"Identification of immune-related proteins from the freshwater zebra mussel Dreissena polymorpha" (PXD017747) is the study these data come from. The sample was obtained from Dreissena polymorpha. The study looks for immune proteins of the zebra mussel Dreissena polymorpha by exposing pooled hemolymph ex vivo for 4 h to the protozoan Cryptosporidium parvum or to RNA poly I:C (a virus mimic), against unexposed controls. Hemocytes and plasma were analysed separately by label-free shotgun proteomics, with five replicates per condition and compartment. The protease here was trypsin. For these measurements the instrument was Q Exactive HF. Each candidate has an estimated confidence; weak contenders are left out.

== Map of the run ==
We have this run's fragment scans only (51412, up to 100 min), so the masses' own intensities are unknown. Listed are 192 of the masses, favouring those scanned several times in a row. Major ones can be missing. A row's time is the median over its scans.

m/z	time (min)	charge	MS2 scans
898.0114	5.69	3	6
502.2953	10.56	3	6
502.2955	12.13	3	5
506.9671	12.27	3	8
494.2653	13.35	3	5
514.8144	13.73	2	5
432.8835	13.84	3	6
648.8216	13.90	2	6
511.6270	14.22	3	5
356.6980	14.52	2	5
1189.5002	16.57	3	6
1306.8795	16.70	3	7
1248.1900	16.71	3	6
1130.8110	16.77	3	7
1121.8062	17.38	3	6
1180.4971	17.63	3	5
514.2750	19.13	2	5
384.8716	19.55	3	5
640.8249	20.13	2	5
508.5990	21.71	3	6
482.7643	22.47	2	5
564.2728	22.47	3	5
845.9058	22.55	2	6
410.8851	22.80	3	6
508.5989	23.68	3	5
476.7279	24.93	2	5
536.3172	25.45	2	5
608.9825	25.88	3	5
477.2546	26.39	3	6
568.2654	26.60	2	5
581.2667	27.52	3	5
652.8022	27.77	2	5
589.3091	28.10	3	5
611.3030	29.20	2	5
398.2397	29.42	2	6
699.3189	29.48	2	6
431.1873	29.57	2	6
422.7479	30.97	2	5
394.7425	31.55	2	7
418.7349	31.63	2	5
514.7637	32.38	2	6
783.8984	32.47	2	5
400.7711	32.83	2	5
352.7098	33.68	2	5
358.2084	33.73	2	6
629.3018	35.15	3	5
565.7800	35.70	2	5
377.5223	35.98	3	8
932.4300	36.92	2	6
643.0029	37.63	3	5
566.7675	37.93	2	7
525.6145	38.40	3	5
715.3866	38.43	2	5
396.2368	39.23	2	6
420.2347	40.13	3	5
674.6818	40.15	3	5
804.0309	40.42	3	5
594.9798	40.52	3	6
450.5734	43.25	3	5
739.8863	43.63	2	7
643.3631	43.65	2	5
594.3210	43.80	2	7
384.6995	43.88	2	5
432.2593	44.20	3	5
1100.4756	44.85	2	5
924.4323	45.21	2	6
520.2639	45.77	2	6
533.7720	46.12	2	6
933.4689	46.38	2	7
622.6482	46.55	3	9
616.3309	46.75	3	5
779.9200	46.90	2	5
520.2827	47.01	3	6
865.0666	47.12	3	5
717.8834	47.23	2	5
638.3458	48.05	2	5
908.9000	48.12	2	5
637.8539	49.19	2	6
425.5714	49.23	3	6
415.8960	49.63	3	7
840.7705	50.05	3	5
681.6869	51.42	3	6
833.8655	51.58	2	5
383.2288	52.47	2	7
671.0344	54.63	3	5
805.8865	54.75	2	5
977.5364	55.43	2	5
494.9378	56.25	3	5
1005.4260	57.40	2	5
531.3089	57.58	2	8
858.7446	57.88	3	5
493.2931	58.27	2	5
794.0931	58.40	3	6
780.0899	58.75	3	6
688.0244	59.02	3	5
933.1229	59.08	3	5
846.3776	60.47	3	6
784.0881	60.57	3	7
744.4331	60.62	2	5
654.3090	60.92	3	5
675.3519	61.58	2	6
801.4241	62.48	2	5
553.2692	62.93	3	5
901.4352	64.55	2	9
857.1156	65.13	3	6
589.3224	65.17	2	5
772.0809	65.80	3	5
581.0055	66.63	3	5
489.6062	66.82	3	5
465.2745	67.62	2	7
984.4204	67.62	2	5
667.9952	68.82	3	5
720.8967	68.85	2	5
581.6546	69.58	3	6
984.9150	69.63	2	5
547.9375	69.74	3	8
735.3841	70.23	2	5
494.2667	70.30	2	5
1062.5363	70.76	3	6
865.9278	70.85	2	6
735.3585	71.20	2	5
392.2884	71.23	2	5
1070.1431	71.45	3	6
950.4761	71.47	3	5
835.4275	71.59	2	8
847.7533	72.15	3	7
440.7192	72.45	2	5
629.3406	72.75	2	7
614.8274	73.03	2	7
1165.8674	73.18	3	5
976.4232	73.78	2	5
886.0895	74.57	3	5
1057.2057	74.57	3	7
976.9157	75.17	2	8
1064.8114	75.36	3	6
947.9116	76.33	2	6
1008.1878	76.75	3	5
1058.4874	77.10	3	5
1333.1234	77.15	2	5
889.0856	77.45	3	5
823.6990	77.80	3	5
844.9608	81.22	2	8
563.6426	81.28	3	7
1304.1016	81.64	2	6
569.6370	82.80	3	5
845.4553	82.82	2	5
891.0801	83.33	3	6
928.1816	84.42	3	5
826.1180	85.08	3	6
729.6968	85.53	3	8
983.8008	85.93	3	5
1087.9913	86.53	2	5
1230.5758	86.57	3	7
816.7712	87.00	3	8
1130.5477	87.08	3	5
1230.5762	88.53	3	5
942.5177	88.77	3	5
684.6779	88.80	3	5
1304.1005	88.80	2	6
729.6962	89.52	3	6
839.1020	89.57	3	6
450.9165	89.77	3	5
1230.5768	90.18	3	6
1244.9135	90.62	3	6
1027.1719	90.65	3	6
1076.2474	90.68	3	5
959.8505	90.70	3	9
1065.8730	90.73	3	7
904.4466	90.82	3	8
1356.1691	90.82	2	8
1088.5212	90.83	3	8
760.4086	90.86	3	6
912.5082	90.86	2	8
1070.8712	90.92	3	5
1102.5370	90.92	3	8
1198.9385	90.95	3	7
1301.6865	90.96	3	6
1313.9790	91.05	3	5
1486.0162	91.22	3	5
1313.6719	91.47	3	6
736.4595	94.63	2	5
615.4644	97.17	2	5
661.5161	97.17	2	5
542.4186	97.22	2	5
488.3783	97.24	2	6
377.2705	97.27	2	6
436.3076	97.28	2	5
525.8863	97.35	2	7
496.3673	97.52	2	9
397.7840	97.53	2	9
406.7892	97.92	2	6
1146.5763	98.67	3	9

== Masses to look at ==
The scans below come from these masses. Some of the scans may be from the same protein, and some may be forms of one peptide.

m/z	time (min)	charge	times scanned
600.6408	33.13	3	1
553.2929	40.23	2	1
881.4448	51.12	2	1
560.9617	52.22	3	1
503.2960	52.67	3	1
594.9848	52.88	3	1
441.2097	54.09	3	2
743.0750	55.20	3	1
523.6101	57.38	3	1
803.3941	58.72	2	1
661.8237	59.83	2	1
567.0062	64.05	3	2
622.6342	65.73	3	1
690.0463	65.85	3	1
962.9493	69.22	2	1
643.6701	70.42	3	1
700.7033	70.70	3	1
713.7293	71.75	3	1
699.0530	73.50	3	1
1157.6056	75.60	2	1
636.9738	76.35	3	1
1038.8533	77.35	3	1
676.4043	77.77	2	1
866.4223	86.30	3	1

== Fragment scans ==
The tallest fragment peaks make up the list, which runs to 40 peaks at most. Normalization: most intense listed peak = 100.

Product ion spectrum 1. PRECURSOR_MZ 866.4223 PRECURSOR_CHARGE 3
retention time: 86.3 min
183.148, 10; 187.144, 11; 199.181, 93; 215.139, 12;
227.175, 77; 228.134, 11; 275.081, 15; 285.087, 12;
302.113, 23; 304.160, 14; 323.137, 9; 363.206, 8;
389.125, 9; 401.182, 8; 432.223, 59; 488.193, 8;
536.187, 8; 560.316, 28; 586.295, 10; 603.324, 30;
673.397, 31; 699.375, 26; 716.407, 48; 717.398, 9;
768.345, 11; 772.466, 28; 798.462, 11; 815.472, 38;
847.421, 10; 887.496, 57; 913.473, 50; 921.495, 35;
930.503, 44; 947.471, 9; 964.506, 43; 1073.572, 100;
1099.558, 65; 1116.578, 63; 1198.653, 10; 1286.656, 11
Candidate sequences:
  LLLGGYDDFNC(cam)NVWDVLK(carb)QER (prob. 40%)
Peaks accounted for: {"a2": 199.181, "b2": 227.175, "y8-NH3": 1099.558, "y8": 1116.578, "y3": 432.223, "y7-NH3": 913.473, "y5": 716.407, "y7": 930.503, "y6": 815.472, "y4": 603.324, "y5-NH3": 699.375, "WD internal": 302.113, "NC(cam) internal": 275.081, "y2": 304.160, "LGG internal": 228.134, "b8": 847.421, "y4-NH3": 586.295, "NC(cam)N internal": 389.125, "NC(cam)NV internal": 488.193, "VWD internal": 401.182}

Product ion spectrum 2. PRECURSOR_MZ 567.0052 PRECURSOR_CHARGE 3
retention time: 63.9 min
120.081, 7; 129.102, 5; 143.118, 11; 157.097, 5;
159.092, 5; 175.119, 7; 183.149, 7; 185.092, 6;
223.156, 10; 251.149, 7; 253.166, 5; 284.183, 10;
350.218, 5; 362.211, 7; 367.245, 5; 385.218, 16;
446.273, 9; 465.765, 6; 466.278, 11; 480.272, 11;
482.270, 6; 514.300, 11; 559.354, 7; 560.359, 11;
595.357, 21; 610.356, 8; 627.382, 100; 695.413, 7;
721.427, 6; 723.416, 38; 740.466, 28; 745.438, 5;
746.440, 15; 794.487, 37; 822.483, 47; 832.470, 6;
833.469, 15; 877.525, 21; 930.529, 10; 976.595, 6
Candidate sequences:
  LRDPLQVHLPIREL (prob. 99%)
Peaks accounted for: {"y5": 627.382, "b7": 822.483, "b6": 723.416, "a7": 794.487, "y6": 740.466, "b5": 595.357, "y7": 877.525, "b3": 385.218, "b8++": 480.272, "HL-CO internal": 223.156, "y5-NH3": 610.356, "HL internal": 251.149, "b6++": 362.211, "y8": 976.595, "b4": 482.270, "PIR internal": 367.245, "b2-NH3": 253.166, "VHL internal": 350.218}

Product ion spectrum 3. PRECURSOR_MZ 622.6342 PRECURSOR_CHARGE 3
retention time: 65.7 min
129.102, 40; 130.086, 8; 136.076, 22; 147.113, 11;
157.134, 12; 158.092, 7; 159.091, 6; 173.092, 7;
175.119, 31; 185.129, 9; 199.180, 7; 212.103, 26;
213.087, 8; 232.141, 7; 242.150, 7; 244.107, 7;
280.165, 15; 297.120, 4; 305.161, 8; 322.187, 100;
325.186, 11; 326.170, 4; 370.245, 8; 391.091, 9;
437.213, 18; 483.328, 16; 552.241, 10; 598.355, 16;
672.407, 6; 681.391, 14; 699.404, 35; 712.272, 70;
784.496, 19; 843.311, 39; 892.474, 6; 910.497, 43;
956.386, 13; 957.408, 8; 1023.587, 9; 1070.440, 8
Candidate sequences:
  KGLAIDTPNLMC(cam)DDFR (prob. 99%)
Peaks accounted for: {"y2": 322.187, "y5": 712.272, "b9": 910.497, "y6": 843.311, "b7": 699.404, "y1": 175.119, "PN internal": 212.103, "y3": 437.213, "b5": 483.328, "b6": 598.355, "b7-H2O": 681.391, "y7": 956.386, "LA-CO internal": 157.134, "PNL internal": 325.186, "y4": 552.241, "b10": 1023.587, "LA internal": 185.129, "C(cam)DD internal": 391.091, "y8": 1070.440, "b4": 370.245, "y2-NH3": 305.161, "y1-NH3": 158.092, "GLA internal": 242.150}

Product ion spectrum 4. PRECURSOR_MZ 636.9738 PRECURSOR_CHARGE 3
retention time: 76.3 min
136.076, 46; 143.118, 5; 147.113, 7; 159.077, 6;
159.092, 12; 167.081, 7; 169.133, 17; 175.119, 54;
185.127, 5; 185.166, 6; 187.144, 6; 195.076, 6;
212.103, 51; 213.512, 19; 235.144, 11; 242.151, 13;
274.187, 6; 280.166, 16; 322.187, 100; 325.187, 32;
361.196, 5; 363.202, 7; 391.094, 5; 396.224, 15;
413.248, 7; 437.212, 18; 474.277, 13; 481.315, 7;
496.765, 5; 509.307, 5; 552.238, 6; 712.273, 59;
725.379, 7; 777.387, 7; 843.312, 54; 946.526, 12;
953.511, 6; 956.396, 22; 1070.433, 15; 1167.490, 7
Relative to scan 3, the neutral mass is about 43.02 Da heavier. The peaks in common include that scan's y1, y2, y3, y4, y5, y6, y7 and y8. Shifted by that mass: scan 3's b9 to 953.511.
Candidate sequences:
  (carb)-KGLAIDTPNLMC(cam)DDFR (prob. 70%)
  K(carb)GLAIDTPNLMC(cam)DDFR (prob. 15%)
Peaks accounted for under the best match: {"y2": 322.187, "y5": 712.273, "y6": 843.312, "y1": 175.119, "b2-NH3": 212.103, "b3-NH3": 325.187, "y7": 956.396, "y3": 437.212, "b4-NH3": 396.224, "y8": 1070.433, "GLA internal": 242.151, "y9": 1167.490, "b4": 413.248, "b7-NH3": 725.379, "y4": 552.238, "b9": 953.511, "b5-NH3": 509.307, "C(cam)DD internal": 391.094, "LA internal": 185.127}

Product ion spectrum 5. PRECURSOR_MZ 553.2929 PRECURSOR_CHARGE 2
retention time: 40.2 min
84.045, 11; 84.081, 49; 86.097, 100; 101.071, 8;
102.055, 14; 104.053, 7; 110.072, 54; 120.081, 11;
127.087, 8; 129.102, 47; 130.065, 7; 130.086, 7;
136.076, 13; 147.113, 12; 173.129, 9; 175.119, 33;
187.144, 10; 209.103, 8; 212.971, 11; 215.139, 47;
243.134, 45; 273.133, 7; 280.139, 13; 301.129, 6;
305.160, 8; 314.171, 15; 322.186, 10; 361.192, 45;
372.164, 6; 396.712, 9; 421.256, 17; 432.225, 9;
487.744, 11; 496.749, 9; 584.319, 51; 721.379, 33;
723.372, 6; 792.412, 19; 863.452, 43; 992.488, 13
Candidate sequences:
  LEAAHYVFR (prob. 99%)
Peaks accounted for: {"imm L/I": 86.097, "imm H": 110.072, "y4": 584.319, "a2": 215.139, "b2": 243.134, "y5++": 361.192, "y7": 863.452, "y1": 175.119, "y5": 721.379, "y6": 792.412, "y3": 421.256, "b3": 314.171, "imm E": 102.055, "AAH internal": 280.139, "imm Y": 136.076, "y8": 992.488, "y8-H2O++": 487.744, "imm E-H2O": 84.045, "imm F": 120.081, "y2": 322.186, "y7++": 432.225, "y6++": 396.712, "y8++": 496.749, "AH internal": 209.103, "y2-NH3": 305.160, "HY-CO internal": 273.133, "AHY internal": 372.164, "HY internal": 301.129}

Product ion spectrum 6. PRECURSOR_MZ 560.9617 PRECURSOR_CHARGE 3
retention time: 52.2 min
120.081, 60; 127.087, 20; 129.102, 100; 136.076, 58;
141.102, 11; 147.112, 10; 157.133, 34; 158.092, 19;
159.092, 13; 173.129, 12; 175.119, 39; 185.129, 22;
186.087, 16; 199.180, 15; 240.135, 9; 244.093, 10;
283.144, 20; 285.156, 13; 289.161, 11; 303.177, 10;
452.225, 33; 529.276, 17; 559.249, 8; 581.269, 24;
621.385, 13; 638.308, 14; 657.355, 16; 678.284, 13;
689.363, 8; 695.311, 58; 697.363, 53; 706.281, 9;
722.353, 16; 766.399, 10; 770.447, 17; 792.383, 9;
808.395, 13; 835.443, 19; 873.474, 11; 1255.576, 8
Candidate sequences:
  LAIKEGFNINEYNR (prob. 99%)
Peaks accounted for: {"imm F": 120.081, "y5": 695.311, "imm Y": 136.076, "y1": 175.119, "a2": 157.133, "y3": 452.225, "y4": 581.269, "b2": 185.129, "y1-NH3": 158.092, "y5-NH3": 678.284, "y6": 808.395, "y2": 289.161, "b8": 873.474, "NE internal": 244.093, "y10": 1255.576}

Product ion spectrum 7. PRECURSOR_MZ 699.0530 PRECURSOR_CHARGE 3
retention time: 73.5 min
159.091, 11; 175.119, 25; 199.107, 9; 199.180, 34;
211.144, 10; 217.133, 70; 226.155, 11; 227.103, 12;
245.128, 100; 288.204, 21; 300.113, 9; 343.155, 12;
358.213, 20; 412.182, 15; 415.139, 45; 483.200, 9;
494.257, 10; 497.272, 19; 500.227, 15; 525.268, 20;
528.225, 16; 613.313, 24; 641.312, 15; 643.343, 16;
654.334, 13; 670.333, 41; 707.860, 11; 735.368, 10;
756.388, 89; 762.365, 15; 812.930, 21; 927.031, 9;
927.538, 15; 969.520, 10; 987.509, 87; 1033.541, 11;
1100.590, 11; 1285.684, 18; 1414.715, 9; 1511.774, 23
Candidate sequences:
  LIPFLPEGGALPKSEEELR (prob. 99%)
Peaks accounted for: {"PF internal": 245.128, "y14++": 756.388, "y8": 987.509, "PF-CO internal": 217.133, "a2": 199.180, "y1": 175.119, "y14": 1511.774, "y2": 288.204, "y15++": 812.930, "IPF internal": 358.213, "PEGGAL internal": 525.268, "y12": 1285.684, "y12++": 643.343, "y6": 762.365, "PEGGA internal": 412.182, "PE internal": 227.103, "y9": 1100.590, "PK internal": 226.155, "y13++": 707.860, "y8++": 494.257, "IP internal": 211.144, "PE-CO internal": 199.107, "y13": 1414.715}

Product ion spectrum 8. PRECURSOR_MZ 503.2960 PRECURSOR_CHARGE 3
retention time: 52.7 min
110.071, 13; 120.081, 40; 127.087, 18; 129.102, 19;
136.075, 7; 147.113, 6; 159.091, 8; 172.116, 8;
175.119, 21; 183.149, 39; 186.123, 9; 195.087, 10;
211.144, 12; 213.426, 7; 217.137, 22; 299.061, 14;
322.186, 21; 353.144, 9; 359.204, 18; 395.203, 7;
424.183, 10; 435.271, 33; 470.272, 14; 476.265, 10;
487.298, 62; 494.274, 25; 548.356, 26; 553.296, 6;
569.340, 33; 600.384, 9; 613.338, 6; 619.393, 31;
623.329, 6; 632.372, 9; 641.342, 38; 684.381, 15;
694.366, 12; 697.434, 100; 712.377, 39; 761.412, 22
Candidate sequences:
  HGLSVFAVPLPSRK (prob. 99%)
Peaks accounted for: {"y6": 697.434, "y4": 487.298, "imm F": 120.081, "PL-CO internal": 183.149, "b7": 712.377, "b6": 641.342, "b5": 494.274, "y1-H2O": 129.102, "a7": 684.381, "y4-NH3": 470.272, "imm H": 110.071, "PL internal": 211.144, "b7-H2O": 694.366, "b5-H2O": 476.265, "b2": 195.087, "y5": 600.384, "b4": 395.203, "b6-H2O": 623.329, "y1": 147.113}

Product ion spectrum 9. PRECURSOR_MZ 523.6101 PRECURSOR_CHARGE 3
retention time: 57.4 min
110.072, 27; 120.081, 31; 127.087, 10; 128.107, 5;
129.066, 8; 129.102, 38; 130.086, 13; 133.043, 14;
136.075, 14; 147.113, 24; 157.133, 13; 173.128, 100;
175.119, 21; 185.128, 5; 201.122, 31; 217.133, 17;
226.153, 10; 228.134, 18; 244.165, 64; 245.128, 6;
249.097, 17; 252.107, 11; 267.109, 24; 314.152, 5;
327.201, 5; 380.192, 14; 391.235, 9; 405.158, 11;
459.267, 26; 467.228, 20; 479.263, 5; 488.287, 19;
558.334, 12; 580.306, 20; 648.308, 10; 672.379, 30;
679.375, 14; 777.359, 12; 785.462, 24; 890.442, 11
Candidate sequences:
  TVEHLVLEC(cam)PFPK (prob. 99%)
Peaks accounted for: {"a2": 173.128, "y2": 244.165, "y1-H2O": 129.102, "b2": 201.122, "imm F": 120.081, "imm H": 110.072, "y1": 147.113, "EH internal": 267.109, "b5": 580.306, "b4": 467.228, "y4": 488.287, "EH-H2O internal": 249.097, "PF-CO internal": 217.133, "b6": 679.375, "imm C(cam)": 133.043, "EHL internal": 380.192, "y1-NH3": 130.086, "y6": 777.359, "C(cam)PF internal": 405.158, "y7": 890.442, "y2-H2O": 226.153, "y3": 391.235, "PF internal": 245.128, "VEHL internal": 479.263}

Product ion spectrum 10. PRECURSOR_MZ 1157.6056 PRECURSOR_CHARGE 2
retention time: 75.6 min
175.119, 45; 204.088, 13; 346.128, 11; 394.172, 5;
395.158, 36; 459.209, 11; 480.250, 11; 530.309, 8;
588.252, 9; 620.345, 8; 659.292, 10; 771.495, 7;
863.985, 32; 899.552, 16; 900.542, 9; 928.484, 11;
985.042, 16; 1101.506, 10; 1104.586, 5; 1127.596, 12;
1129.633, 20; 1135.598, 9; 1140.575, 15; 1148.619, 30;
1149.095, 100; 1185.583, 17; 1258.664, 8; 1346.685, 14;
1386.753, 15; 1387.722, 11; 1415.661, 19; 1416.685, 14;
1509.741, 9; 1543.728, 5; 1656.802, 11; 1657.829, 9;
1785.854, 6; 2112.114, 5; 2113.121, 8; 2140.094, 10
Candidate sequences:
  (ac)-SSELEALRQETEQLKNQIR (prob. 99%)
Peaks accounted for: {"prec-NH3++": 1149.095, "y1": 175.119, "y14++": 863.985, "prec-H2O++": 1148.619, "y9": 1129.633, "b12": 1415.661, "b10": 1185.583, "y7": 899.552, "y16++": 985.042, "y11": 1386.753, "b8": 928.484, "b4": 459.209, "b14": 1656.802, "b3": 346.128, "b18": 2140.094, "b6": 659.292, "b5": 588.252, "y4": 530.309, "y10": 1258.664, "y6": 771.495, "b13": 1543.728}

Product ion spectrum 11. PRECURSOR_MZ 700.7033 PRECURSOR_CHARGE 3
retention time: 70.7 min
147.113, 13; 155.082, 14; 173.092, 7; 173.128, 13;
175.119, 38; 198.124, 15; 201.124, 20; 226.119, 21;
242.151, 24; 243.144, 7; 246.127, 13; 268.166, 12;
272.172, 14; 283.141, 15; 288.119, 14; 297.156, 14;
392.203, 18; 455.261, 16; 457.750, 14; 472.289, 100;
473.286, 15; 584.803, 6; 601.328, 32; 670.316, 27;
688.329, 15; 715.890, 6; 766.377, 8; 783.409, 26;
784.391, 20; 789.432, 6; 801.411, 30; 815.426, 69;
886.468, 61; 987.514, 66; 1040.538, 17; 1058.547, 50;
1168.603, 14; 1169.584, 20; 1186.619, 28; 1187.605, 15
Candidate sequences:
  (carb)-KAAADTSLIQATADVEPLSR (prob. 60%)
  K(carb)AAADTSLIQATADVEPLSR (prob. 30%)
Peaks accounted for under the best match: {"y4": 472.289, "y7": 815.426, "y9": 987.514, "y8": 886.468, "y10": 1058.547, "y1": 175.119, "y5": 601.328, "b8": 801.411, "y11": 1186.619, "b7-H2O": 670.316, "b8-H2O": 783.409, "IQ internal": 242.151, "b2-NH3": 226.119, "y11-NH3": 1169.584, "b8-NH3": 784.391, "SL internal": 201.124, "b8-H2O++": 392.203, "y10-H2O": 1040.538, "y4-NH3": 455.261, "b7": 688.329, "ADT internal": 288.119, "b3-NH3": 297.156, "y11-H2O": 1168.603, "AT-H2O internal": 155.082, "b9++": 457.750, "SL-CO internal": 173.128, "b2": 243.144, "AT internal": 173.092, "y11-H2O++": 584.803}

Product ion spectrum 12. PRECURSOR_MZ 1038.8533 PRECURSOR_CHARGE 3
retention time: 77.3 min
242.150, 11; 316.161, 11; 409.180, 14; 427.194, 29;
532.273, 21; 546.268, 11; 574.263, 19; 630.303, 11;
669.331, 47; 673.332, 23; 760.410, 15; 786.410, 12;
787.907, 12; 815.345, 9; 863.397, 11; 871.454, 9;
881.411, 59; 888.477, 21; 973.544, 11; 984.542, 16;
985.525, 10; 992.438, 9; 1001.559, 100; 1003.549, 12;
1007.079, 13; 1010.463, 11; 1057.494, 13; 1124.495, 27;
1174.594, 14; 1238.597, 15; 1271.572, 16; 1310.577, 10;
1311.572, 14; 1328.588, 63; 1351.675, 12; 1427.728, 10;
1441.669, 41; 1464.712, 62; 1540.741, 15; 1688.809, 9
Candidate sequences:
  KFAWNIQIPGGSQFVLGFNEPDHGEQAK (prob. 90%)
Peaks accounted for: {"b8": 1001.559, "y12": 1328.588, "y8": 881.411, "y6": 669.331, "y13": 1441.669, "PGGSQ internal": 427.194, "y10": 1124.495, "y5": 532.273, "b7": 888.477, "PGGSQF internal": 574.263, "b8-NH3": 984.542, "y11": 1271.572, "y14": 1540.741, "b6": 760.410, "y12-NH3": 1311.572, "y20++": 1057.494, "b14++": 787.907, "y9": 1010.463, "b5-NH3": 630.303, "y8-H2O": 863.397, "IQ internal": 242.150, "b13": 1427.728, "y12-H2O": 1310.577, "b7-NH3": 871.454, "y9-H2O": 992.438}

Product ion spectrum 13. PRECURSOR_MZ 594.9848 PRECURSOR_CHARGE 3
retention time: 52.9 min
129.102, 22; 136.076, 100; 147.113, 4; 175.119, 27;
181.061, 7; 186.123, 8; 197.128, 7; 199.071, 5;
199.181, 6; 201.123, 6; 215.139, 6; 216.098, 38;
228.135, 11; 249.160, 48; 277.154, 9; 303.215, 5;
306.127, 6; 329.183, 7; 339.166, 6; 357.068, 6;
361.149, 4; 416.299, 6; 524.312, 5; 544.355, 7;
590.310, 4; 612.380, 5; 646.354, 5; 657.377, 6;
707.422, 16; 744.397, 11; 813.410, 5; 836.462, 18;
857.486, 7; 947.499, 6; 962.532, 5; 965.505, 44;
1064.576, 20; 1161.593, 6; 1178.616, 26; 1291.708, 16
Candidate sequences:
  LYSQLNVEEYQLKR (prob. 99%)
Peaks accounted for: {"imm Y": 136.076, "a2": 249.160, "y7": 965.505, "SQ internal": 216.098, "y1": 175.119, "y9": 1178.616, "y8": 1064.576, "y6": 836.462, "y5": 707.422, "y10": 1291.708, "LN internal": 228.135, "b2": 277.154, "SQL internal": 329.183, "y4": 544.355, "y9-NH3": 1161.593, "y3": 416.299, "y2": 303.215, "y10++": 646.354}

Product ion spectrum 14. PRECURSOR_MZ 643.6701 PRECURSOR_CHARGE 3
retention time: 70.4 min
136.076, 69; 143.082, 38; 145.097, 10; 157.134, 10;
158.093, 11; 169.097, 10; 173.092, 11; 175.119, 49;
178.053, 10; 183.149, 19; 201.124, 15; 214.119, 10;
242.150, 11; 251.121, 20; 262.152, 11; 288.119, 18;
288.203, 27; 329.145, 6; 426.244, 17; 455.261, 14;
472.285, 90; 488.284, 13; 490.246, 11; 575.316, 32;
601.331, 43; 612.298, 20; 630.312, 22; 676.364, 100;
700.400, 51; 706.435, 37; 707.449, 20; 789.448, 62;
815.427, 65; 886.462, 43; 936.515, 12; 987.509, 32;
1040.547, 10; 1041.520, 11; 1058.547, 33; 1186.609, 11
Candidate sequences:
  AAADTSLIQATADVEPLSR (prob. 99%)
Peaks accounted for: {"y4": 472.285, "y7": 815.427, "y6": 700.400, "y1": 175.119, "y5": 601.331, "y8": 886.462, "b2": 143.082, "y10": 1058.547, "y9": 987.509, "b7": 630.312, "b7-H2O": 612.298, "ADT internal": 288.119, "SL internal": 201.124, "y4-NH3": 455.261, "y1-NH3": 158.093, "y2": 262.152, "IQ internal": 242.150, "AT internal": 173.092, "y11": 1186.609, "y10-NH3": 1041.520, "AT-CO internal": 145.097, "b3": 214.119, "y10-H2O": 1040.547, "b4": 329.145}

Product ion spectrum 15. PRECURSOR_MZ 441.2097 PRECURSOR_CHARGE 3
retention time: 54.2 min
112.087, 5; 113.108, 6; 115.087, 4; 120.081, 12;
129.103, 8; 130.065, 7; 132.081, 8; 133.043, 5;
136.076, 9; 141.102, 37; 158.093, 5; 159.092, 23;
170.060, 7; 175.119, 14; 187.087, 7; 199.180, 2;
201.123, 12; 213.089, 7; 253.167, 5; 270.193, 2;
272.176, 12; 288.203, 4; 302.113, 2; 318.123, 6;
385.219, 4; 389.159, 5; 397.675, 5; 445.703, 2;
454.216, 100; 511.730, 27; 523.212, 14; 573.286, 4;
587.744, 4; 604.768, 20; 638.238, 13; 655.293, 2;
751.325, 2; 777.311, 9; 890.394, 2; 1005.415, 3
Candidate sequences:
  LWDIRDGMC(cam)R (prob. 99%)
Peaks accounted for: {"y7++": 454.216, "y8++": 511.730, "imm W": 159.092, "y9++": 604.768, "y4": 523.212, "y1": 175.119, "y5": 638.238, "a2": 272.176, "y6-NH3": 777.311, "y2-NH3": 318.123, "imm C(cam)": 133.043, "y6-NH3++": 389.159, "imm R-NH3": 112.087, "y1-NH3": 158.093, "y6++": 397.675, "DIR internal": 385.219, "y8-NH3": 1005.415, "IR internal": 270.193, "y7-NH3++": 445.703, "WD internal": 302.113, "y7-NH3": 890.394}

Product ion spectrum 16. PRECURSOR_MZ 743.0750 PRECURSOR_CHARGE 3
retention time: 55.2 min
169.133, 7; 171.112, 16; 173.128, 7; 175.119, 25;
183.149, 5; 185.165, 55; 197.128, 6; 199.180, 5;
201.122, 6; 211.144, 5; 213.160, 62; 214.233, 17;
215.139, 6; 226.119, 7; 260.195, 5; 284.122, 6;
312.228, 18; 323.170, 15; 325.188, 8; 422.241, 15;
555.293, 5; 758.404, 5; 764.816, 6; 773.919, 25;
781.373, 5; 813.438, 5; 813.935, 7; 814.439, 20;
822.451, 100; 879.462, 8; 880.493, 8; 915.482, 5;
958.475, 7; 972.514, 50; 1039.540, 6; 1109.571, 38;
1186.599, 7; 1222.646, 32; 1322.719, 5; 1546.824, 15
Candidate sequences:
  LVVASNPPQVLHGTGPTLEAAR (prob. 99%)
Peaks accounted for: {"y16++": 822.451, "b2": 213.160, "a2": 185.165, "y10": 972.514, "y11": 1109.571, "y12": 1222.646, "y1": 175.119, "y15++": 773.919, "y8": 814.439, "b3": 312.228, "VA internal": 171.112, "PPQ internal": 323.170, "PPQV internal": 422.241, "y15": 1546.824, "PQV internal": 325.188, "y17++": 879.462, "PQ internal": 226.119, "y16-NH3++": 813.935, "TL-H2O internal": 197.128, "TL internal": 215.139, "y11++": 555.293, "y16-H2O++": 813.438, "y9": 915.482}

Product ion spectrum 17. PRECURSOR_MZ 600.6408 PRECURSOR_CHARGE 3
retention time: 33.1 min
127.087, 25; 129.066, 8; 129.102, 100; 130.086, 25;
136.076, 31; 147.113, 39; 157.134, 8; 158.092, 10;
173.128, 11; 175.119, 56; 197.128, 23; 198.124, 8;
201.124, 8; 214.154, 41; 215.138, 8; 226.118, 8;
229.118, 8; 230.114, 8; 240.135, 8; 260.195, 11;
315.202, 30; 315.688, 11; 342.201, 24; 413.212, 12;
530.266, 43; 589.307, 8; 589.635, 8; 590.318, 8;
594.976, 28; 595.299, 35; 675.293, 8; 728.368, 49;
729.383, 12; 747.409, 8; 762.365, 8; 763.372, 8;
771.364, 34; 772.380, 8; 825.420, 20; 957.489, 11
Candidate sequences:
  KVNEYLNNPPTPGSNR (prob. 90%)
Peaks accounted for: {"y1": 175.119, "y7": 728.368, "y5": 530.266, "imm Y": 136.076, "y8": 825.420, "b6-H2O": 729.383, "y8++": 413.212, "b8-H2O": 957.489, "y1-NH3": 158.092, "b6": 747.409}

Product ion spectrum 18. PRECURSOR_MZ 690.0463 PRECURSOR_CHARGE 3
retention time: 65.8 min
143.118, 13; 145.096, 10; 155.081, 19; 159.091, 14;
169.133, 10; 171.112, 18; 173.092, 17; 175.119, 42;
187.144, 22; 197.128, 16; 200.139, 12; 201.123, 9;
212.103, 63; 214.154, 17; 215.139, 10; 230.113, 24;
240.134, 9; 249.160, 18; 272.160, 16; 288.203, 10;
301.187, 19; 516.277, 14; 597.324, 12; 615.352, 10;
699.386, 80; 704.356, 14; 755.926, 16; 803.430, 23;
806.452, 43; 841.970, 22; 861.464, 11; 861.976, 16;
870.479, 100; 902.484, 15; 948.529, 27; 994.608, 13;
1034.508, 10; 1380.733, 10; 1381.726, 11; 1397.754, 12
Candidate sequences:
  ATGVGATLPTGQLSSIPWRR (prob. 90%)
Peaks accounted for: {"y16++": 870.479, "y12++": 699.386, "b3-H2O": 212.103, "y14++": 806.452, "y1": 175.119, "y18++": 948.529, "b3": 230.113, "TL-CO internal": 187.144, "y15++": 841.970, "b2-H2O": 155.081, "b2": 173.092, "y13++": 755.926, "TL-H2O internal": 197.128, "y16-NH3++": 861.976, "imm W": 159.091, "y12": 1397.754, "y4-NH3": 597.324, "y12-NH3 isotope": 1381.726, "a2": 145.096, "y12-NH3": 1380.733, "TL internal": 215.139, "LS internal": 201.123}

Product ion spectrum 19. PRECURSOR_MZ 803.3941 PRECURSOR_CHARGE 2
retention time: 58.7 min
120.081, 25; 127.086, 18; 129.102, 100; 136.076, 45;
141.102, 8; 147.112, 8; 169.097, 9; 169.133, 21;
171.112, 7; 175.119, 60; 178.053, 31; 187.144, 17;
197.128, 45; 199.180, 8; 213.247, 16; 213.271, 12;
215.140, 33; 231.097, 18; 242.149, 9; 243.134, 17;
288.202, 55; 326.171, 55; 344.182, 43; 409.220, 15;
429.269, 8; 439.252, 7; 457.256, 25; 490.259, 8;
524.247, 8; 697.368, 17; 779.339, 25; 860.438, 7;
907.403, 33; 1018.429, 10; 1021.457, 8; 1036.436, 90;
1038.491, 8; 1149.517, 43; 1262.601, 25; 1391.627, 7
Candidate sequences:
  LTELIEQC(cam)ESDLR (prob. 99%)
Peaks accounted for: {"y8": 1036.436, "y1": 175.119, "b3-H2O": 326.171, "y2": 288.202, "b2-H2O": 197.128, "b3": 344.182, "y9": 1149.517, "b2": 215.140, "y7": 907.403, "y10": 1262.601, "y6": 779.339, "TE internal": 231.097, "EL internal": 243.134, "a2": 187.144, "y8-H2O": 1018.429, "y4": 490.259, "b4-H2O": 439.252, "y11": 1391.627}

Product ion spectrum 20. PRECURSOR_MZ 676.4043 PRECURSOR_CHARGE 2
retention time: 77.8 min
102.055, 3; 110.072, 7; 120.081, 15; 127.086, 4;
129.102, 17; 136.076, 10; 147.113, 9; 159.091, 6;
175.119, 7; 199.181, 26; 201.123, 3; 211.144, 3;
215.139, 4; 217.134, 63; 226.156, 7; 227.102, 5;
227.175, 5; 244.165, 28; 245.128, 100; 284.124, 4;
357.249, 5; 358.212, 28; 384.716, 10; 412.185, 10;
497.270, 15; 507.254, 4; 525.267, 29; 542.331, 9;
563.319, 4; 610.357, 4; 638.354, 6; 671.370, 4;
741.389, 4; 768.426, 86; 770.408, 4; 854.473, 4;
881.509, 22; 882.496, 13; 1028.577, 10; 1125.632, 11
Compared with scan 7, the neutral mass is about 743.34 Da lighter. Moved by the same mass: that scan's y8 to 244.165 (y2 here), y9 to 357.249 (y3 here), y12 to 542.331 (y6 here), y13 to 671.370 (y7 here), y14 to 768.426 (y8 here).
Candidate sequences:
  LIPFLPEGGALPK (prob. 99%)
Peaks accounted for: {"PF internal": 245.128, "y8": 768.426, "PF-CO internal": 217.134, "PEGGAL internal": 525.267, "y2": 244.165, "IPF internal": 358.212, "a2": 199.181, "y9": 881.509, "y1-H2O": 129.102, "imm F": 120.081, "y11": 1125.632, "y8++": 384.716, "PEGGA internal": 412.185, "y10": 1028.577, "y1": 147.113, "y6": 542.331, "y2-H2O": 226.156, "b2": 227.175, "y3": 357.249, "PE internal": 227.102, "y7": 671.370, "y11++": 563.319, "PEG internal": 284.124, "imm E": 102.055, "IP internal": 211.144}

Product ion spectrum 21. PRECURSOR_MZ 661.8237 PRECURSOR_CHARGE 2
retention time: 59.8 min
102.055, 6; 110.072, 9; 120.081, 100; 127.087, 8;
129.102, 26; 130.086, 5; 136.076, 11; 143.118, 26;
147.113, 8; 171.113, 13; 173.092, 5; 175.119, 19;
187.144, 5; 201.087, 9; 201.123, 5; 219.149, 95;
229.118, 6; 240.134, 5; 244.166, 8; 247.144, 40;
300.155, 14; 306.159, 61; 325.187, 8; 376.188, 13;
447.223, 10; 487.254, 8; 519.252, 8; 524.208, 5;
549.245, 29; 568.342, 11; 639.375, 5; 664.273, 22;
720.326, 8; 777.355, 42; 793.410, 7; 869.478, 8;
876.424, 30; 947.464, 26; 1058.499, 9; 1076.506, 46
Candidate sequences:
  VFEAILDNDMR (prob. 99%)
Peaks accounted for: {"imm F": 120.081, "a2": 219.149, "y2": 306.159, "y9": 1076.506, "b2": 247.144, "y7": 876.424, "y8": 947.464, "y1": 175.119, "b3": 376.188, "b4": 447.223, "EA internal": 201.087, "y9-H2O": 1058.499, "LD internal": 229.118, "imm E": 102.055, "LD-CO internal": 201.123, "EA-CO internal": 173.092}

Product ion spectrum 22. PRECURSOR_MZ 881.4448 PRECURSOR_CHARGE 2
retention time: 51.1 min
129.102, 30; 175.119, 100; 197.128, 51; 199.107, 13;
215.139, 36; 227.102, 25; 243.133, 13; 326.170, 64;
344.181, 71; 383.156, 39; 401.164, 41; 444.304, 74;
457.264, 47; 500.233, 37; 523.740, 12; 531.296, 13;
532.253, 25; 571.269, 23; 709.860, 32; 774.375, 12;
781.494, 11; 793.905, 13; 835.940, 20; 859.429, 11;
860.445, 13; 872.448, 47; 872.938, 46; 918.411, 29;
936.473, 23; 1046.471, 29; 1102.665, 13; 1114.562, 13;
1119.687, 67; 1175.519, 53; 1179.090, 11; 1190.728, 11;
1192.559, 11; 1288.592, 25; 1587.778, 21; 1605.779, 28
Against scan 19, the neutral mass is about 156.10 Da heavier. The peaks in common include that scan's b2, b3 and y1. Shifted by that mass: scan 19's y2 to 444.304 (y3 here).
Candidate sequences:
  LTELIEQC(cam)ESDLRR (prob. 99%)
Peaks accounted for: {"y1": 175.119, "y3": 444.304, "b3": 344.181, "b3-H2O": 326.170, "y9-NH3": 1175.519, "b2-H2O": 197.128, "b4": 457.264, "prec-H2O++": 872.448, "prec-NH3++": 872.938, "b2": 215.139, "y11++": 709.860, "y7-NH3": 918.411, "y8-NH3": 1046.471, "y8++": 532.253, "y10-NH3": 1288.592, "b13": 1587.778, "EL internal": 243.133, "y12++": 774.375, "y8-NH3++": 523.740}

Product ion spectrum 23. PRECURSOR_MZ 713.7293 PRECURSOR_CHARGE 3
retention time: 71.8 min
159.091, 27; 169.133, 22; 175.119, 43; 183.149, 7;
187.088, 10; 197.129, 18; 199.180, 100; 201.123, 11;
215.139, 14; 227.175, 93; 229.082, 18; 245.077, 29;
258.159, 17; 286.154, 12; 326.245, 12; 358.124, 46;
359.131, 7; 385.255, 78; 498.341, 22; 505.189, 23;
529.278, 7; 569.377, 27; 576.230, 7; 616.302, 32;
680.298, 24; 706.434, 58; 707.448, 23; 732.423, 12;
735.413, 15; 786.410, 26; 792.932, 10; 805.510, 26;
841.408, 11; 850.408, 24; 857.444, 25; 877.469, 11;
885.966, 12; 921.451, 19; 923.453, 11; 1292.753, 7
Candidate sequences:
  LIVWDGYTTNK(carb)VHAIPLR (prob. 30%)
Peaks accounted for: {"a2": 199.180, "b2": 227.175, "y3": 385.255, "y6": 706.434, "y1": 175.119, "y5": 569.377, "imm W": 159.091, "y7": 805.510, "y4": 498.341, "VW-CO internal": 258.159, "VW internal": 286.154, "b3": 326.245, "y11": 1292.753}

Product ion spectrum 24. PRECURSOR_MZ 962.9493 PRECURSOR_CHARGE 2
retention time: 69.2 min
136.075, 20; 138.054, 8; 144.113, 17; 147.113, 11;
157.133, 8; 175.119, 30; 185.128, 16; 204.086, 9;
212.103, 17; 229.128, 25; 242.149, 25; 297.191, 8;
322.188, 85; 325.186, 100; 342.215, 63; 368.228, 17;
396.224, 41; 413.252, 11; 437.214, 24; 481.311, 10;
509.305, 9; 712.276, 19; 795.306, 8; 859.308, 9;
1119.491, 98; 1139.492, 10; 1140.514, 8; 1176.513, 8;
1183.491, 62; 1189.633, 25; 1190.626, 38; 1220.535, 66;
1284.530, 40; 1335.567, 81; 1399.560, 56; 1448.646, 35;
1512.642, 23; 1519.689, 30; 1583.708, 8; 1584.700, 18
Against scan 3, this peptide measures about 59.00 Da heavier. Recurring here: that scan's y1, y2, y3 and y5.
Candidate sequences:
  K(carb)GLAIDTPNLM(ox)C(cam)DDFR (prob. 85%)
Peaks accounted for: {"b3-NH3": 325.186, "y9-CH4SO": 1119.491, "y2": 322.188, "y11-CH4SO": 1335.567, "y10-CH4SO": 1220.535, "b3": 342.215, "y9": 1183.491, "y11": 1399.560, "b4-NH3": 396.224, "y10": 1284.530, "y12-CH4SO": 1448.646, "y13-CH4SO": 1519.689, "y1": 175.119, "b2": 229.128, "GLA internal": 242.149, "y3": 437.214, "y12": 1512.642, "y5": 712.276, "a1": 144.113, "b2-NH3": 212.103, "LA internal": 185.128, "b4": 413.252, "y6": 859.308, "b5-NH3": 509.305, "y13": 1583.708, "y6-CH4SO": 795.306, "LA-CO internal": 157.133}

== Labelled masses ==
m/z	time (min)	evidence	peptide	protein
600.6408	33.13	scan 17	KVNEYLNNPPTPGSNR	DEUBAD domain-containing protein (A0A9D4EMF5)
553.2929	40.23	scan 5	LEAAHYVFR	Asl1-like glycosyl hydrolase catalytic domain-containing protein (A0A9D4DA12)
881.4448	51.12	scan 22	LTELIEQC(cam)ESDLRR	Calcium uniporter protein (A0A9D4RN81)
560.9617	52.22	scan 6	LAIKEGFNINEYNR	Calcium uniporter protein (A0A9D4RN81)
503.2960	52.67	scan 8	HGLSVFAVPLPSRK	Calcium uniporter protein (A0A9D4RN81)
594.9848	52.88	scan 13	LYSQLNVEEYQLKR	Calcium uniporter protein (A0A9D4RN81)
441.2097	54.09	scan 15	LWDIRDGMC(cam)R	Guanine nucleotide-binding protein subunit beta (A0A9D4GV91)
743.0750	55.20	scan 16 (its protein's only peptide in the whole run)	LVVASNPPQVLHGTGPTLEAAR	Staufen C-terminal domain-containing protein (A0A9D4BXG8) (rests on one peptide)
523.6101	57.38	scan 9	TVEHLVLEC(cam)PFPK	MHD domain-containing protein (A0A9D4HR79)
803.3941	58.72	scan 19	LTELIEQC(cam)ESDLR	Calcium uniporter protein (A0A9D4RN81)
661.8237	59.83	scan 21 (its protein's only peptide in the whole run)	VFEAILDNDMR	Mab-21-like nucleotidyltransferase domain-containing protein (A0A9D4CC85) (rests on one peptide)
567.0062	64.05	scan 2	LRDPLQVHLPIREL	Calcium uniporter protein (A0A9D4RN81)
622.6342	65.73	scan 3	KGLAIDTPNLMC(cam)DDFR	Asl1-like glycosyl hydrolase catalytic domain-containing protein (A0A9D4DA12)
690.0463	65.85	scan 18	ATGVGATLPTGQLSSIPWRR	MHD domain-containing protein (A0A9D4HR79)
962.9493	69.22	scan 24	K(carb)GLAIDTPNLM(ox)C(cam)DDFR	Asl1-like glycosyl hydrolase catalytic domain-containing protein (A0A9D4DA12)
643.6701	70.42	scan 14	AAADTSLIQATADVEPLSR	Guanine nucleotide-binding protein subunit beta (A0A9D4GV91)
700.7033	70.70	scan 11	(carb)-KAAADTSLIQATADVEPLSR (site uncertain)	Guanine nucleotide-binding protein subunit beta (A0A9D4GV91)
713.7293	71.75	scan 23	LIVWDGYTTNK(carb)VHAIPLR (only a guess)	Guanine nucleotide-binding protein subunit beta (A0A9D4GV91), if the peptide is right
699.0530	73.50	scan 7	LIPFLPEGGALPKSEEELR	DEUBAD domain-containing protein (A0A9D4EMF5)
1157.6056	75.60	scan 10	(ac)-SSELEALRQETEQLKNQIR	Guanine nucleotide-binding protein subunit beta (A0A9D4GV91)
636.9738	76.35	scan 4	(carb)-KGLAIDTPNLMC(cam)DDFR (site uncertain)	Asl1-like glycosyl hydrolase catalytic domain-containing protein (A0A9D4DA12)
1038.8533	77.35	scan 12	KFAWNIQIPGGSQFVLGFNEPDHGEQAK	Asl1-like glycosyl hydrolase catalytic domain-containing protein (A0A9D4DA12)
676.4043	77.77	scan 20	LIPFLPEGGALPK	DEUBAD domain-containing protein (A0A9D4EMF5)
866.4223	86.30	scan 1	LLLGGYDDFNC(cam)NVWDVLK(carb)QER (only a guess)	Guanine nucleotide-binding protein subunit beta (A0A9D4GV91), if the peptide is right

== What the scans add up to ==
- Scans 2, 6, 8, 13, 19 and 22: 6 peptides of Calcium uniporter protein (DPMN_035706, A0A9D4RN81). These scans cover residues 63-76, 169-182 and 289-330 of its 330 residues.
- Scans 3, 4, 5, 12 and 24: 3 peptides of Asl1-like glycosyl hydrolase catalytic domain-containing protein (DPMN_048443, A0A9D4DA12). These scans cover residues 22-37, 77-104 and 208-216 of its 257 residues.
- Scans 7, 17 and 20: 3 peptides of DEUBAD domain-containing protein (DPMN_158991, A0A9D4EMF5). These scans cover residues 19-34 and 206-224 of its 295 residues.
- Scans 9 and 18: 2 peptides of MHD domain-containing protein (DPMN_056118, A0A9D4HR79). These scans cover residues 151-170 and 304-316 of its 418 residues.
- Scans 10, 11, 14 and 15: 4 peptides of Guanine nucleotide-binding protein subunit beta (DPMN_124226, A0A9D4GV91). These scans cover residues 2-20, 24-43 and 211-220 of its 341 residues. Scans 1 and 23 may belong here too.